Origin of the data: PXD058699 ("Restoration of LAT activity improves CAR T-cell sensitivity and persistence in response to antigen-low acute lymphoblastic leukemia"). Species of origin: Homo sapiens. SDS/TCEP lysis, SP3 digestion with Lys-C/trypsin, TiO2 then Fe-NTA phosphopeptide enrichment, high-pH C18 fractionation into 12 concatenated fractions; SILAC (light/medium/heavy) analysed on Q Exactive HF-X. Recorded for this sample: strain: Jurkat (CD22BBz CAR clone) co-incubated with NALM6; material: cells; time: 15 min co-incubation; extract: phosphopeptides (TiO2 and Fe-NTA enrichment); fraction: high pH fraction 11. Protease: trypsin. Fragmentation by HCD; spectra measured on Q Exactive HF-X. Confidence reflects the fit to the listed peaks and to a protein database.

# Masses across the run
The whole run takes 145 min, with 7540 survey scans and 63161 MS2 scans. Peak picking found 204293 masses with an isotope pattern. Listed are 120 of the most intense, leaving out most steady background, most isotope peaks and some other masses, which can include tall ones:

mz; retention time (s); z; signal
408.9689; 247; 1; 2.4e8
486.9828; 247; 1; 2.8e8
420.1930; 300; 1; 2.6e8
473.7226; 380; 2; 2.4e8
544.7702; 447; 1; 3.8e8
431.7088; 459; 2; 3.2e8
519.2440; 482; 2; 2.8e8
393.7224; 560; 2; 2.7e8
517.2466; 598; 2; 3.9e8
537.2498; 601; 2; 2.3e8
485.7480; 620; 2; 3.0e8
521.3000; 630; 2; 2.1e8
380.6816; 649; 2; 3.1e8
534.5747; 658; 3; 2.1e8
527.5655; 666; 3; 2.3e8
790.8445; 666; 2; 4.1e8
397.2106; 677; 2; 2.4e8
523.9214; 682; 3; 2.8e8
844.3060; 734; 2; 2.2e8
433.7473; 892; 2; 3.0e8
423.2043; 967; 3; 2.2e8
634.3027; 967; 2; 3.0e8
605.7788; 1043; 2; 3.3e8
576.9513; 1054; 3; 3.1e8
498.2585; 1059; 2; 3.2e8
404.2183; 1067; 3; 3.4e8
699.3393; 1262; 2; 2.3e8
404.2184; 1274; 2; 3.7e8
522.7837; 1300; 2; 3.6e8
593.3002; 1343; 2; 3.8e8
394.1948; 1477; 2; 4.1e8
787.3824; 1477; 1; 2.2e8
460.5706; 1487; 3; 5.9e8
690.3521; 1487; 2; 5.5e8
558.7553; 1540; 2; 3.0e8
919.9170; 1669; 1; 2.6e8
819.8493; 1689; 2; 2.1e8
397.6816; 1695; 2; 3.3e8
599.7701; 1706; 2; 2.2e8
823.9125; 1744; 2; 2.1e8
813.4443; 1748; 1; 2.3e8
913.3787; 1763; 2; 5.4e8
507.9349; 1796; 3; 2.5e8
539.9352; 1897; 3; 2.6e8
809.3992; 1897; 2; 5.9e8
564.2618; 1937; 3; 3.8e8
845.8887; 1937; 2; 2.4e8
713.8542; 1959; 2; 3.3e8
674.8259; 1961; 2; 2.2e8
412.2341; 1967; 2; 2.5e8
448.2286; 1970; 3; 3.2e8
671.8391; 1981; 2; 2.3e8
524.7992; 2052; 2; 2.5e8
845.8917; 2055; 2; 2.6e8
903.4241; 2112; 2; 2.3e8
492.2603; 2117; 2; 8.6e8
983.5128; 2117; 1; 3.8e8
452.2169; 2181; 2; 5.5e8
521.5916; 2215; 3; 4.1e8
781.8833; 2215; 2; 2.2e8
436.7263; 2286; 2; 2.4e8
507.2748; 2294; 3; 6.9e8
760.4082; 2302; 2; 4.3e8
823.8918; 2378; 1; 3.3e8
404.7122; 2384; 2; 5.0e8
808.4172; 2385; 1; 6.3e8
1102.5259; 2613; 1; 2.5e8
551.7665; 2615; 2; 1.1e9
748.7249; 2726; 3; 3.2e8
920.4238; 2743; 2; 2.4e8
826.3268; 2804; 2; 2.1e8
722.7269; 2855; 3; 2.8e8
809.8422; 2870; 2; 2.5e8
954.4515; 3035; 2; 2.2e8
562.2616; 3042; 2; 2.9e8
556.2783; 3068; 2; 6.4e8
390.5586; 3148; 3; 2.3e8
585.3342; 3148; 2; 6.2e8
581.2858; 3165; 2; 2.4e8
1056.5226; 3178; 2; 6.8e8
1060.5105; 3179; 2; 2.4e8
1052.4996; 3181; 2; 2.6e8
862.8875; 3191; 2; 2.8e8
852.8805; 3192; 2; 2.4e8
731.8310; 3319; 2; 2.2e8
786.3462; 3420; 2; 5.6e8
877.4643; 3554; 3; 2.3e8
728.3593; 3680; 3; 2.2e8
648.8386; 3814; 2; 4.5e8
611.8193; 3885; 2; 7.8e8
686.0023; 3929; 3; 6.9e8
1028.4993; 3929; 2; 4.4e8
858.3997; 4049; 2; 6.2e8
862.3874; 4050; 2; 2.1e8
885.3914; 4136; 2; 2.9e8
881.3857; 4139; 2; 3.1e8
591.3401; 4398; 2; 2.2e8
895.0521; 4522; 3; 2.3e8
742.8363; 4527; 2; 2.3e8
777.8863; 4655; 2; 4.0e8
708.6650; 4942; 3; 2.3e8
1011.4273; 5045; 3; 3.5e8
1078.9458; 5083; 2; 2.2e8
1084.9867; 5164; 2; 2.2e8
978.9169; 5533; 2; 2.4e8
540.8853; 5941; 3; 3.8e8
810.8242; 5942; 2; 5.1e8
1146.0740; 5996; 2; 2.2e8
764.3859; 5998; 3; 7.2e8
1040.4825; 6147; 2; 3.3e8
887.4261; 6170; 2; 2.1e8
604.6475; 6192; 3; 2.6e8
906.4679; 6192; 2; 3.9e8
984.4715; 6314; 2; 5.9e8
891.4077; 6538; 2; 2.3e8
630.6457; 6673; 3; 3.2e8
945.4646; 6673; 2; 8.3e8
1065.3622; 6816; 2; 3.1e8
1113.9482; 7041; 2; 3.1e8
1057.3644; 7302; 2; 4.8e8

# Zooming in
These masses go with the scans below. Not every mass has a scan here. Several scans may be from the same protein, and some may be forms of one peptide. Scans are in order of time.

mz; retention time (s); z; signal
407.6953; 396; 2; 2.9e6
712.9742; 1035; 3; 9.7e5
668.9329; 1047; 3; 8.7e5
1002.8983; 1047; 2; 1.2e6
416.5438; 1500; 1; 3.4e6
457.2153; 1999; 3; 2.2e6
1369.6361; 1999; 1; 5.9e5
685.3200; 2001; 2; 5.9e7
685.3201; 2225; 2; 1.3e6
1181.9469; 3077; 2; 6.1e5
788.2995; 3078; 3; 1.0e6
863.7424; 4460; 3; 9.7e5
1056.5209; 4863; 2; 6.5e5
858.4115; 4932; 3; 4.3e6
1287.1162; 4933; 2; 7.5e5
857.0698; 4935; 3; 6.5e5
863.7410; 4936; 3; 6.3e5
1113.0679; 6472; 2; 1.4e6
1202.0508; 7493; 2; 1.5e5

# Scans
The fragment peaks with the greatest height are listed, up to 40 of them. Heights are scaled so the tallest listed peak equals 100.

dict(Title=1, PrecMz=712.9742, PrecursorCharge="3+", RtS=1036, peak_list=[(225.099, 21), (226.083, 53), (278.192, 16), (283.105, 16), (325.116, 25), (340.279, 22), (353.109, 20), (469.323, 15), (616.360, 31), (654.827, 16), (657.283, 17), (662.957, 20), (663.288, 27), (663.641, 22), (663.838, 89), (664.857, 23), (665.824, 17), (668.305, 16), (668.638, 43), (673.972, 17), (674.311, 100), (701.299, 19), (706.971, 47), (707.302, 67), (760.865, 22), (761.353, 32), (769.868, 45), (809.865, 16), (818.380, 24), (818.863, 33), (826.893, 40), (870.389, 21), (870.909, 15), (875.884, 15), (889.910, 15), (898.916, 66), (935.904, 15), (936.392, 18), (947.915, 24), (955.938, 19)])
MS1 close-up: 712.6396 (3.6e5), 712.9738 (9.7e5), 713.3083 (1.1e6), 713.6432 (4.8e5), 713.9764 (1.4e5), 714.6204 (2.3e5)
Matched peaks: 340.279 [y3 +GK(+4)K(+4)], 469.323 [y4 +E], 761.353 [y12++], 818.863 [y13++ +D], 875.884 [y14++ +N], 947.915 [y16++ +GS], 769.868 [y13-H3PO4++], 809.865 [y13-H2O++], 826.893 [y14-H3PO4++], 870.389 [y15-H3PO4++], 898.916 [y16-H3PO4++], 955.938 [y17-H3PO4++], 225.099 [b2-H2O], 226.083 [b2-NH3], 283.105 [b3-NH3], 706.971 [parent-H2O+++], 707.302 [parent-NH3+++]
Peptide matches:
* QNGSNDS(ph)DR(+6)YSDNEEGK(+4)K(+4) (0.45)
* QNGSNDSDR(+6)YS(ph)DNEEGK(+4)K(+4) (0.45)
Positional isomers that this scan does not fully resolve.

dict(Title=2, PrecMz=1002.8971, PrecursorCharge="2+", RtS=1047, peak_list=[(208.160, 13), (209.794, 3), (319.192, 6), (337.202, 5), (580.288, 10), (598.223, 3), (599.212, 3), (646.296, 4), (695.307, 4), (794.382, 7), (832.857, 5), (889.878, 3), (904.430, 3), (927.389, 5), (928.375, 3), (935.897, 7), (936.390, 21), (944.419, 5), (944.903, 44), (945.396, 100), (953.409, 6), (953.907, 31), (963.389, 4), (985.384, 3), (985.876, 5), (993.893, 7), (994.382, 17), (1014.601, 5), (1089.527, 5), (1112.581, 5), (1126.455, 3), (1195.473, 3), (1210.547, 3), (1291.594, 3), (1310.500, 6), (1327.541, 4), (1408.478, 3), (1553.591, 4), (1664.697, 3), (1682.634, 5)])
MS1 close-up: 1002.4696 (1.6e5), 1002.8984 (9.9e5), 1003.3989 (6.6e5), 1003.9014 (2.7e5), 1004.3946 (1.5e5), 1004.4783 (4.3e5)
Matched peaks: 208.160 [y2 +GK(+4)], 337.202 [y3 +E], 580.288 [y5 +NE], 695.307 [y6 +D], 319.192 [y3-H2O], 927.389 [y8-H3PO4], 1089.527 [y9-H3PO4], 1291.594 [y11-H3PO4], 646.296 [y11-H3PO4++], 1664.697 [y15-H3PO4], 832.857 [y15-H3PO4++], 889.878 [y16-H3PO4++], 598.223 [b6-H2O], 599.212 [b6-NH3], 963.389 [b9-NH3], 1126.455 [b10-NH3], 1327.541 [b12-H3PO4], 1408.478 [b12-NH3], 953.907 [parent-H3PO4++], 993.893 [parent-H2O++], 994.382 [parent-NH3++]
Peptide matches:
* QNGSNDSDR(+6)YS(ph)DNEEGK(+4) (0.98)

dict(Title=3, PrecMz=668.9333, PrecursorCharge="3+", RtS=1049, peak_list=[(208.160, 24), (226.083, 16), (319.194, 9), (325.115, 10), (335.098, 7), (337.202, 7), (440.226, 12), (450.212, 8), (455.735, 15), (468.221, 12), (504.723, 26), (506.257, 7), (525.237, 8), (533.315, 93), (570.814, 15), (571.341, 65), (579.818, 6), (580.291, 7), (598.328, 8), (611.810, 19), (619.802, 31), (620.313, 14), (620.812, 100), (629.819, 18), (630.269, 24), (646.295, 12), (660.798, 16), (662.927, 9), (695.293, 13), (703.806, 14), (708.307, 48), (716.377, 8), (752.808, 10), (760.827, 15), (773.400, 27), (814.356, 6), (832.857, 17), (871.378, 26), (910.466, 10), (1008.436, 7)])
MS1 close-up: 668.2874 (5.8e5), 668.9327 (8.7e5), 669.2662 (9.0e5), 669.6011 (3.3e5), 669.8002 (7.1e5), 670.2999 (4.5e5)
Same neutral mass as scan 2, at another charge and at about the same time. Recurring here: scan 2's y2, y3 and y5.
Matched peaks: 208.160 [y2 +GK(+4)], 337.202 [y3 +E], 580.291 [y5 +NE], 695.293 [y11++], 752.808 [y12++ +D], 319.194 [y3-H2O], 646.295 [y11-H3PO4++], 703.806 [y12-H3PO4++], 760.827 [y13-H3PO4++], 832.857 [y15-H3PO4++], 226.083 [b2-NH3], 662.927 [parent-H2O+++]
Peptide matches:
* QNGSNDSDR(+6)YS(ph)DNEEGK(+4) (0.50)
* QNGSNDS(ph)DR(+6)YSDNEEGK(+4) (0.40)
Positional isomers that this scan does not fully resolve.

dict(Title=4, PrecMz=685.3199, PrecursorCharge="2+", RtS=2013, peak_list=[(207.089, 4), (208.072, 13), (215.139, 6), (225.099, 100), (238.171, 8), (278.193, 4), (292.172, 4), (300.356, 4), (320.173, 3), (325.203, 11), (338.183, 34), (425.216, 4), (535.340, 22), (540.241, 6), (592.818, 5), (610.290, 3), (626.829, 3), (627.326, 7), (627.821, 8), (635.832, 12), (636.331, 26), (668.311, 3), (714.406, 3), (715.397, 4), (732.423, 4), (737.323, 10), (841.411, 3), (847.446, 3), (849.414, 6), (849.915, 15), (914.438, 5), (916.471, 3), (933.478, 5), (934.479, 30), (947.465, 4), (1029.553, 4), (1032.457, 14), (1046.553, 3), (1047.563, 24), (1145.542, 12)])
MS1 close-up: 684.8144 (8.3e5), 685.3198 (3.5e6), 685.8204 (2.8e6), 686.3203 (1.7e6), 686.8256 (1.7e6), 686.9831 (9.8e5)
Matched peaks: 238.171 [y2 +SK(+4)], 325.203 [y3 +S], 535.340 [y5 +PL], 1032.457 [y9], 1145.542 [y10 +I], 225.099 [b2 +SH], 338.183 [b3 +I], 425.216 [b4 +S], 540.241 [b5 +D], 732.423 [y7-H3PO4], 847.446 [y8-H3PO4], 934.479 [y9-H3PO4], 1047.563 [y10-H3PO4], 592.818 [y11-H3PO4++], 207.089 [b2-H2O], 320.173 [b3-H2O], 737.323 [b7-H3PO4], 947.465 [b9-H3PO4], 636.331 [parent-H3PO4++]
Peptide matches:
* SHISDQS(ph)PLSSK(+4) (0.99)

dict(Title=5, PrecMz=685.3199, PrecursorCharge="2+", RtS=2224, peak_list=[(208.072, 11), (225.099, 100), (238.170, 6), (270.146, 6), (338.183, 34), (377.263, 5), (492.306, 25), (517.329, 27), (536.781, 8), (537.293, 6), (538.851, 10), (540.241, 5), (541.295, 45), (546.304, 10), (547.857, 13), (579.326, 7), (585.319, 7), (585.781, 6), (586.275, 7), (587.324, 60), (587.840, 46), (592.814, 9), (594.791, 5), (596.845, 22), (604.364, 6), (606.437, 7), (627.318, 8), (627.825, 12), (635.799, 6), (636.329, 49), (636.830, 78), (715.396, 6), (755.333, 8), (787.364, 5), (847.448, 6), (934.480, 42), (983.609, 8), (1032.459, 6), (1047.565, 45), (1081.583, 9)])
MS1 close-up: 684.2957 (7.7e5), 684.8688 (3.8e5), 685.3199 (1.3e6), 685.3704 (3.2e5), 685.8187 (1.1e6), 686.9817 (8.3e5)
Same precursor as scan 4, but 4 min later. A modification may sit on another residue here, which would move the fragments between the two sites. The peaks in common include scan 4's b2, b3, b5, y2 and y9.
Matched peaks: 238.170 [y2 +SK(+4)], 1032.459 [y9], 225.099 [b2 +SH], 338.183 [b3 +I], 540.241 [b5 +SD], 755.333 [b7 +QS], 517.329 [y5-H3PO4], 604.364 [y6-H3PO4], 847.448 [y8-H3PO4], 934.480 [y9-H3PO4], 1047.565 [y10-H3PO4], 592.814 [y11-H3PO4++], 636.329 [parent-H3PO4++]
Peptide matches:
* SHISDQSPLS(ph)SK(+4) (0.75)
* SHISDQSPLSS(ph)K(+4) (0.15)
* SHISDQS(ph)PLSSK(+4) (0.05)
Positional isomers that this scan does not fully resolve.

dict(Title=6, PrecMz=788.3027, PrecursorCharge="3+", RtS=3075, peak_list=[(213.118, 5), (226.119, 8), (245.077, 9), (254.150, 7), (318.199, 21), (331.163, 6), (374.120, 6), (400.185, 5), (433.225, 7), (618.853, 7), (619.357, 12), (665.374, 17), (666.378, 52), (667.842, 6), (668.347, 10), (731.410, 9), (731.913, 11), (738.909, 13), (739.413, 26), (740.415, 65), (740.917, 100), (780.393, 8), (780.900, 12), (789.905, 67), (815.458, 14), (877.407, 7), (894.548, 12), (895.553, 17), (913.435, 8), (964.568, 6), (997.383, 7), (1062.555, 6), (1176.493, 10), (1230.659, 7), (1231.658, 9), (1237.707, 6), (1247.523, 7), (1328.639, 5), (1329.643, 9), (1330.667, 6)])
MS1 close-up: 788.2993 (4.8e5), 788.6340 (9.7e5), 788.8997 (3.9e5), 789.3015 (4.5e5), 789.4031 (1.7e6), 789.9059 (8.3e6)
Matched peaks: 318.199 [y2 +HR(+6)], 433.225 [y3 +D], 877.407 [y7], 1176.493 [y10-H3PO4], 1247.523 [y11-H3PO4], 997.383 [y17-H3PO4++], 254.150 [b3-H2O]
Peptide matches:
* GTLDEEDEEADS(ph)DTDDIDHR(+6) (0.85)

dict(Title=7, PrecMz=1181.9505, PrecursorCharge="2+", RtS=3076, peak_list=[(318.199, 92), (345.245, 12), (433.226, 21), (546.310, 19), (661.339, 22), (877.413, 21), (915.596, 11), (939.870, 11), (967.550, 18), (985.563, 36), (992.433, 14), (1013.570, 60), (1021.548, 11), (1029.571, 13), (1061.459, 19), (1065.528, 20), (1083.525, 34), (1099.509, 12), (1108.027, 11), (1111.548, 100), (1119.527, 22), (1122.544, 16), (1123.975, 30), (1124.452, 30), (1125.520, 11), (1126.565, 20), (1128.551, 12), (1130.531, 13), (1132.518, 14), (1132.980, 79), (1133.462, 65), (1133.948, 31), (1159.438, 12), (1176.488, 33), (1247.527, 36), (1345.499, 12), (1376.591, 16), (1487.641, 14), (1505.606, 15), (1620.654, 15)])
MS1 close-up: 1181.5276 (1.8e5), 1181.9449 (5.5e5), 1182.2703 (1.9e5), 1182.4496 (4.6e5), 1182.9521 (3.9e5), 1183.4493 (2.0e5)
Same neutral mass as scan 6, at another charge and at about the same time. Shared peaks include scan 6's y2, y3 and y7.
Matched peaks: 318.199 [y2 +HR(+6)], 433.226 [y3 +D], 546.310 [y4 +I], 661.339 [y5 +D], 877.413 [y7 +TD], 992.433 [y8 +D], 1159.438 [y9 +S(ph)], 1345.499 [y11 +AD], 1061.459 [y9-H3PO4], 1176.488 [y10-H3PO4], 1247.527 [y11-H3PO4], 1505.606 [y13-H3PO4], 939.870 [y16-H3PO4++]
Peptide matches:
* GTLDEEDEEADS(ph)DTDDIDHR(+6) (0.99)

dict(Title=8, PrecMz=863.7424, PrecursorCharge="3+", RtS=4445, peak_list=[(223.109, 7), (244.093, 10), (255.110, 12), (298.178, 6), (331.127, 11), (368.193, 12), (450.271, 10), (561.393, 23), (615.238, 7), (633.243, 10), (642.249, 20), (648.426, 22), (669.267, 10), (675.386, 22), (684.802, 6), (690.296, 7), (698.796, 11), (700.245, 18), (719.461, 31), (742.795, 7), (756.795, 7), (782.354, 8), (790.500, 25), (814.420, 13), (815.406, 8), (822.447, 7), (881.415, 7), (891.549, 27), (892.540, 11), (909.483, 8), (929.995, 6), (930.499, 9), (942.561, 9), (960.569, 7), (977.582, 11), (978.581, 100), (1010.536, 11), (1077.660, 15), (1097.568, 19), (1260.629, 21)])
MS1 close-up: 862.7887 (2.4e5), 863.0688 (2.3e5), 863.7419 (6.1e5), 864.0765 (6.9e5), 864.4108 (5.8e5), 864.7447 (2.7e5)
Matched peaks: 561.393 [y5], 648.426 [y6 +S], 719.461 [y7 +A], 790.500 [y8 +A], 891.549 [y9 +T], 978.581 [y10 +S], 1077.660 [y11 +V], 929.995 [y18++], 700.245 [b13++], 756.795 [b14++ +L], 960.569 [y10-H2O], 244.093 [b3-H3PO4], 331.127 [b4-H3PO4], 633.243 [b7-H3PO4], 298.178 [internal PSL], 669.267 [internal PEHSAM(ox)], 930.499 [y18++ isotope]
Peptide matches:
* SSS(ph)SSSQPEHSAM(ox)LVSTAASPSLIK(+4) (0.20)
* SS(ph)SSSSQPEHSAM(ox)LVSTAASPSLIK(+4) (0.15)
* SSSSSS(ph)QPEHSAM(ox)LVSTAASPSLIK(+4) (0.15)
* S(ph)SSSSSQPEHSAM(ox)LVSTAASPSLIK(+4) (0.15)
Positional isomers that this scan does not fully resolve.

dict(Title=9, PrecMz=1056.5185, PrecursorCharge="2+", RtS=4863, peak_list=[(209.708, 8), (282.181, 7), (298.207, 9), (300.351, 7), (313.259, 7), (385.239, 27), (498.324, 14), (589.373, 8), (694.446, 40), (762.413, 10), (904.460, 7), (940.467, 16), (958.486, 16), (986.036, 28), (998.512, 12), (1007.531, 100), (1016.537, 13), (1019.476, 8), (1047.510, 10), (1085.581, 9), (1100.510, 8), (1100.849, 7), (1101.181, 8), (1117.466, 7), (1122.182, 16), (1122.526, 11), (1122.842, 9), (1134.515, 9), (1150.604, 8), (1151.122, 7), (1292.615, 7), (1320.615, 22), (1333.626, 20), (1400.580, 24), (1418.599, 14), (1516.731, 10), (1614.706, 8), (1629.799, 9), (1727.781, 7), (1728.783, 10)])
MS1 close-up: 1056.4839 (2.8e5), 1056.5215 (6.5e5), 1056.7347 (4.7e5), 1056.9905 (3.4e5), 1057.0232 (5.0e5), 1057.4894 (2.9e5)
Matched peaks: 298.207 [y2 +FK(+4)], 385.239 [y3 +S], 498.324 [y4 +I], 694.446 [y6 +PV], 1117.466 [b10], 1418.599 [b13 +DSV], 1614.706 [b15 +PV], 904.460 [b9-H3PO4], 1134.515 [b11-H3PO4], 1320.615 [b13-H3PO4], 1400.580 [b13-H2O], 1516.731 [b15-H3PO4], 1007.531 [parent-H3PO4++], 1047.510 [parent-H2O++]
Peptide matches:
* AQDTIS(ph)R(+6)GSDDSVPVISFK(+4) (0.40)
* AQDTISR(+6)GS(ph)DDSVPVISFK(+4) (0.30)
* AQDT(ph)ISR(+6)GSDDSVPVISFK(+4) (0.20)
Positional isomers that this scan does not fully resolve.

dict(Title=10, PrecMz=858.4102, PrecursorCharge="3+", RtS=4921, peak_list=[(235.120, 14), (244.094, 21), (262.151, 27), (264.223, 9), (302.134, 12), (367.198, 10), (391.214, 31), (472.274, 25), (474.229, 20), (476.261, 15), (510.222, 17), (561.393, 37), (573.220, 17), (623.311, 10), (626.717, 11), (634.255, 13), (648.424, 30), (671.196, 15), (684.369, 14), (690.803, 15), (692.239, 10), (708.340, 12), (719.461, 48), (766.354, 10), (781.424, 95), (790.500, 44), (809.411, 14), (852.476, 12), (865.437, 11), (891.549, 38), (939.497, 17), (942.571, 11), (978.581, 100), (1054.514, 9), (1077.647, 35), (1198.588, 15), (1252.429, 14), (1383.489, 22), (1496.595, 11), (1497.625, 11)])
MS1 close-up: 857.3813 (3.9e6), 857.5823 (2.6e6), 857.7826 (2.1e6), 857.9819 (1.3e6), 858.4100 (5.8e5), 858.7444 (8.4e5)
Matched peaks: 264.223 [y2 +IK(+4)], 561.393 [y5 +PSL], 648.424 [y6 +S], 719.461 [y7 +A], 790.500 [y8 +A], 891.549 [y9 +T], 978.581 [y10 +S], 1077.647 [y11 +V], 1383.489 [b13], 244.094 [b3-H2O]
Peptide matches:
* SSSSSSQPEHS(ph)AMLVSTAASPSLIK(+4) (0.25)
* SSSSSS(ph)QPEHSAMLVSTAASPSLIK(+4) (0.20)
* S(ph)SSSSSQPEHSAMLVSTAASPSLIK(+4) (0.10)
* SSS(ph)SSSQPEHSAMLVSTAASPSLIK(+4) (0.10)
Positional isomers that this scan does not fully resolve.

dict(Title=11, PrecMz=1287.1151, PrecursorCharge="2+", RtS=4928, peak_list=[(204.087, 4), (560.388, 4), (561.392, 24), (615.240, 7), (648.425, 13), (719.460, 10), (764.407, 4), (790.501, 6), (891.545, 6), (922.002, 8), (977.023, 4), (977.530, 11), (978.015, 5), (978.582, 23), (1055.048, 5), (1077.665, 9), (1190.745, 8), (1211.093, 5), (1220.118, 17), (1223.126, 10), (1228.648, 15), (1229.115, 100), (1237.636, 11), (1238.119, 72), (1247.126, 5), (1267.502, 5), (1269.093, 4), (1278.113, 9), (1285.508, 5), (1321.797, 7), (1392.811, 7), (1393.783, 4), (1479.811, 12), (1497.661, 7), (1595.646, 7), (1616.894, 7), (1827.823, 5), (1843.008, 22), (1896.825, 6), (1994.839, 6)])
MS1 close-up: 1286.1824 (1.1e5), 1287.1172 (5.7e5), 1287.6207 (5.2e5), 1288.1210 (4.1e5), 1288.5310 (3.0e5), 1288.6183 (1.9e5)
Matched peaks: 561.392 [y5], 648.425 [y6 +S], 719.460 [y7 +A], 790.501 [y8 +A], 891.545 [y9 +T], 978.582 [y10 +S], 1077.665 [y11 +V], 1190.745 [y12 +L], 1392.811 [y14 +AM], 1616.894 [y16 +HS], 1843.008 [y18 +PE], 922.002 [y18++], 1595.646 [b15], 977.023 [y19-H2O++], 977.530 [y19-NH3++], 1285.508 [b13-H3PO4], 1497.661 [b15-H3PO4], 1827.823 [b19-H3PO4], 1994.839 [b20-H2O], 1238.119 [parent-H3PO4++], 1278.113 [parent-H2O++]
Peptide matches:
* S(ph)SSSSSQPEHSAMLVSTAASPSLIK(+4) (0.45)
* SS(ph)SSSSQPEHSAMLVSTAASPSLIK(+4) (0.15)
* SSS(ph)SSSQPEHSAMLVSTAASPSLIK(+4) (0.10)
* SSSS(ph)SSQPEHSAMLVSTAASPSLIK(+4) (0.10)
Positional isomers that this scan does not fully resolve.

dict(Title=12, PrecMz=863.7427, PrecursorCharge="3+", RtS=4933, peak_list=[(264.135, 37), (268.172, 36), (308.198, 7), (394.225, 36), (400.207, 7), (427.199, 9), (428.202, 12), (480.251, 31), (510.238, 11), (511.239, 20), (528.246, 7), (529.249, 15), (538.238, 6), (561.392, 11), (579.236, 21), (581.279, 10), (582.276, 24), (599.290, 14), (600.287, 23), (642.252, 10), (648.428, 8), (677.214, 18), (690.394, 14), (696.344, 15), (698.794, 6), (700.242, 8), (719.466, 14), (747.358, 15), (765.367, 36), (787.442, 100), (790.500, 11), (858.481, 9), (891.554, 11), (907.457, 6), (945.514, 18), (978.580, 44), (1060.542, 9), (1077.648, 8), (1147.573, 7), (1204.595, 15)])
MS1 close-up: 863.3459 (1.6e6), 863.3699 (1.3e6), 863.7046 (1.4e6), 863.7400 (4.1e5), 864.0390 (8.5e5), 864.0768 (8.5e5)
Matched peaks: 561.392 [y5], 648.428 [y6 +S], 719.466 [y7 +A], 790.500 [y8 +A], 891.554 [y9 +T], 978.580 [y10 +S], 1077.648 [y11 +V], 700.242 [b13++]
Peptide matches:
* S(ph)SSSSSQPEHSAM(ox)LVSTAASPSLIK(+4) (0.30)
* SSSSSS(ph)QPEHSAM(ox)LVSTAASPSLIK(+4) (0.10)
* SSSSSSQPEHS(ph)AM(ox)LVSTAASPSLIK(+4) (0.10)
* SSSS(ph)SSQPEHSAM(ox)LVSTAASPSLIK(+4) (0.10)
Positional isomers that this scan does not fully resolve.

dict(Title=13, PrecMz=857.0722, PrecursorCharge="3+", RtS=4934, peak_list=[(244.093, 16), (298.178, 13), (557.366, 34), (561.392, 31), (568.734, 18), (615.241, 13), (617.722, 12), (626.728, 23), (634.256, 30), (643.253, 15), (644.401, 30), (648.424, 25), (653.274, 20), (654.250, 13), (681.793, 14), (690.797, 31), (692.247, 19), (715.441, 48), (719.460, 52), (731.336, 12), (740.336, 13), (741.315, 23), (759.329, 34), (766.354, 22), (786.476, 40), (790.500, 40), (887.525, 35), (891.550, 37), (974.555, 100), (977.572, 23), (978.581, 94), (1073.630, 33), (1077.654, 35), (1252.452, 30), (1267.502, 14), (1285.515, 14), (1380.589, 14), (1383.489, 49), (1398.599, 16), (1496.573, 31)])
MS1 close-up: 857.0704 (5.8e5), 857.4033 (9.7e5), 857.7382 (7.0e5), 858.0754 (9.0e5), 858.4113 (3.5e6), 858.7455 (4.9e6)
Matched peaks: 557.366 [y5], 644.401 [y6 +S], 715.441 [y7 +A], 786.476 [y8 +A], 887.525 [y9 +T], 974.555 [y10 +S], 1073.630 [y11 +V], 1252.452 [b12], 626.728 [b12++], 1383.489 [b13 +M], 692.247 [b13++], 1496.573 [b14 +L], 244.093 [b3-H2O], 617.722 [b12-H2O++], 1285.515 [b13-H3PO4], 643.253 [b13-H3PO4++], 1398.599 [b14-H3PO4], 298.178 [internal PSL], 653.274 [internal PEHSAM]
Peptide matches:
* SSSSSS(ph)QPEHSAMLVSTAASPSLIK (0.25)
* S(ph)SSSSSQPEHSAMLVSTAASPSLIK (0.15)
* SSS(ph)SSSQPEHSAMLVSTAASPSLIK (0.15)
* SS(ph)SSSSQPEHSAMLVSTAASPSLIK (0.10)
Positional isomers that this scan does not fully resolve.

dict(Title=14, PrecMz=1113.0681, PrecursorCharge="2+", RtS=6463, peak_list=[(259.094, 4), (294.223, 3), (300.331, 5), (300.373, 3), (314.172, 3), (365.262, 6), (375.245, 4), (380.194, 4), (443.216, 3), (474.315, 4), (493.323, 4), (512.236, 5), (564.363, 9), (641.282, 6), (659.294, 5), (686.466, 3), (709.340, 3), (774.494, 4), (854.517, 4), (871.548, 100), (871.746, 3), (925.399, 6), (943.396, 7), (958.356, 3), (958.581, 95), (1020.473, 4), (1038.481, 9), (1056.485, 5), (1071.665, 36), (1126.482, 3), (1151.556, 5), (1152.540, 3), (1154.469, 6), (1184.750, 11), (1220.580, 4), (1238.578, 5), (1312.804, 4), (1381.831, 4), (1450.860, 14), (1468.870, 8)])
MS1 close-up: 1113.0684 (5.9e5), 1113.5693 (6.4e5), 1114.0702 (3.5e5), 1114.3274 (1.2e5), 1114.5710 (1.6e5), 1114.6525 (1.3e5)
Matched peaks: 294.223 [y2 +IR(+6)], 365.262 [y3 +A], 493.323 [y4 +Q], 564.363 [y5 +A], 774.494 [y7 +PL], 871.548 [y8 +P], 958.581 [y9 +S], 1071.665 [y10 +I], 1184.750 [y11 +L], 1312.804 [y12 +Q], 314.172 [b3 +ALE], 443.216 [b4 +E], 659.294 [b6 +SE], 1154.469 [b10], 854.517 [y8-NH3], 1381.831 [y13-H3PO4], 1468.870 [y14-H3PO4], 512.236 [b5-H2O], 641.282 [b6-H2O], 943.396 [b9-H3PO4], 1056.485 [b10-H3PO4], 259.094 [internal EE]
Peptide matches:
* ALEESESS(ph)QLISPPLAQAIR(+6) (0.85)
* ALEESES(ph)SQLISPPLAQAIR(+6) (0.10)
Positional isomers that this scan does not fully resolve.

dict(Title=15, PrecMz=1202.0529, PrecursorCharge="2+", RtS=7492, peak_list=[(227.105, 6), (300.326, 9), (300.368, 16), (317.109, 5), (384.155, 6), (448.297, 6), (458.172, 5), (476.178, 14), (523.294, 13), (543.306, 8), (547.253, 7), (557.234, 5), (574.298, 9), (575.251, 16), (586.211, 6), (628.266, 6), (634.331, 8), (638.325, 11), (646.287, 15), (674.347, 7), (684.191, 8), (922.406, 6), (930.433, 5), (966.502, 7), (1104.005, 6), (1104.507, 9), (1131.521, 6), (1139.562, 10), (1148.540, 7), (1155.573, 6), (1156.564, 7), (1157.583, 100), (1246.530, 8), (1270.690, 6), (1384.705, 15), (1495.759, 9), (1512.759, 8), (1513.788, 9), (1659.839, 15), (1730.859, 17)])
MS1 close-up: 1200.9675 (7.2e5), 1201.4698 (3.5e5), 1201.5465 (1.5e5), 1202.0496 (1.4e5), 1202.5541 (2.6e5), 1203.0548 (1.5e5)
Matched peaks: 543.306 [y5], 674.347 [y6 +M], 1157.583 [y11], 1384.705 [y13 +NI], 1512.759 [y14 +Q], 1659.839 [y15 +F], 1730.859 [y16 +A], 1246.530 [b11], 1139.562 [y11-H2O], 1495.759 [y14-NH3], 476.178 [b5-H3PO4], 575.251 [b6-H3PO4], 646.287 [b7-H3PO4], 1148.540 [b11-H3PO4]
Peptide matches:
* DSGS(ph)FVAFQNIPGSELMSSFAK(+4) (0.65)
* DS(ph)GSFVAFQNIPGSELMSSFAK(+4) (0.25)
Positional isomers that this scan does not fully resolve.

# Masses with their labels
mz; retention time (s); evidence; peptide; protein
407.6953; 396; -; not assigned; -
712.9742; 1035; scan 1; QNGSNDS(ph)DR(+6)YSDNEEGK(+4)K(+4) (site uncertain); TMPO
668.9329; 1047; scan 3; QNGSNDSDR(+6)YS(ph)DNEEGK(+4) (site uncertain); TMPO
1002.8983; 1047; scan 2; QNGSNDSDR(+6)YS(ph)DNEEGK(+4); TMPO
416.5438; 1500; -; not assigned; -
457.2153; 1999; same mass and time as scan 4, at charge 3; SHISDQS(ph)PLSSK(+4); TMPO
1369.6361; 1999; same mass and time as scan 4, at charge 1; SHISDQS(ph)PLSSK(+4); TMPO
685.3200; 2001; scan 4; SHISDQS(ph)PLSSK(+4); TMPO
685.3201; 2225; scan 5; SHISDQSPLS(ph)SK(+4) (site uncertain); TMPO
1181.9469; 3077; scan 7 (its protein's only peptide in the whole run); GTLDEEDEEADS(ph)DTDDIDHR(+6); GPN1 (rests on one peptide)
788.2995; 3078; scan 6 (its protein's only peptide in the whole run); GTLDEEDEEADS(ph)DTDDIDHR(+6); GPN1 (rests on one peptide)
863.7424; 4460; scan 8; SSS(ph)SSSQPEHSAM(ox)LVSTAASPSLIK(+4) (only a guess); TMPO, if the peptide is right
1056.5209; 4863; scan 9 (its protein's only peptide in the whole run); AQDTIS(ph)R(+6)GSDDSVPVISFK(+4) (site uncertain); RPS6KC1 (rests on one peptide)
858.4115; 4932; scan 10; SSSSSSQPEHS(ph)AMLVSTAASPSLIK(+4) (only a guess); TMPO, if the peptide is right
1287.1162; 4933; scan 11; S(ph)SSSSSQPEHSAMLVSTAASPSLIK(+4) (only a guess); TMPO, if the peptide is right
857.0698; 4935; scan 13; SSSSSS(ph)QPEHSAMLVSTAASPSLIK (only a guess); TMPO, if the peptide is right
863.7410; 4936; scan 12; S(ph)SSSSSQPEHSAM(ox)LVSTAASPSLIK(+4) (only a guess); TMPO, if the peptide is right
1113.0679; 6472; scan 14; ALEESESS(ph)QLISPPLAQAIR(+6) (site uncertain); TMPO
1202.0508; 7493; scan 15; DSGS(ph)FVAFQNIPGSELMSSFAK(+4) (site uncertain); TMPO

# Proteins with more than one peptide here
- Scans 1, 2, 3, 4, 5, 14 and 15: 5 peptides of Lamina-associated polypeptide 2, isoform alpha (TMPO, P42166). These scans cover residues 174-191, 345-356, 359-378 and 441-462 of its 694 residues. Scans 8, 10, 11, 12 and 13 may belong here too.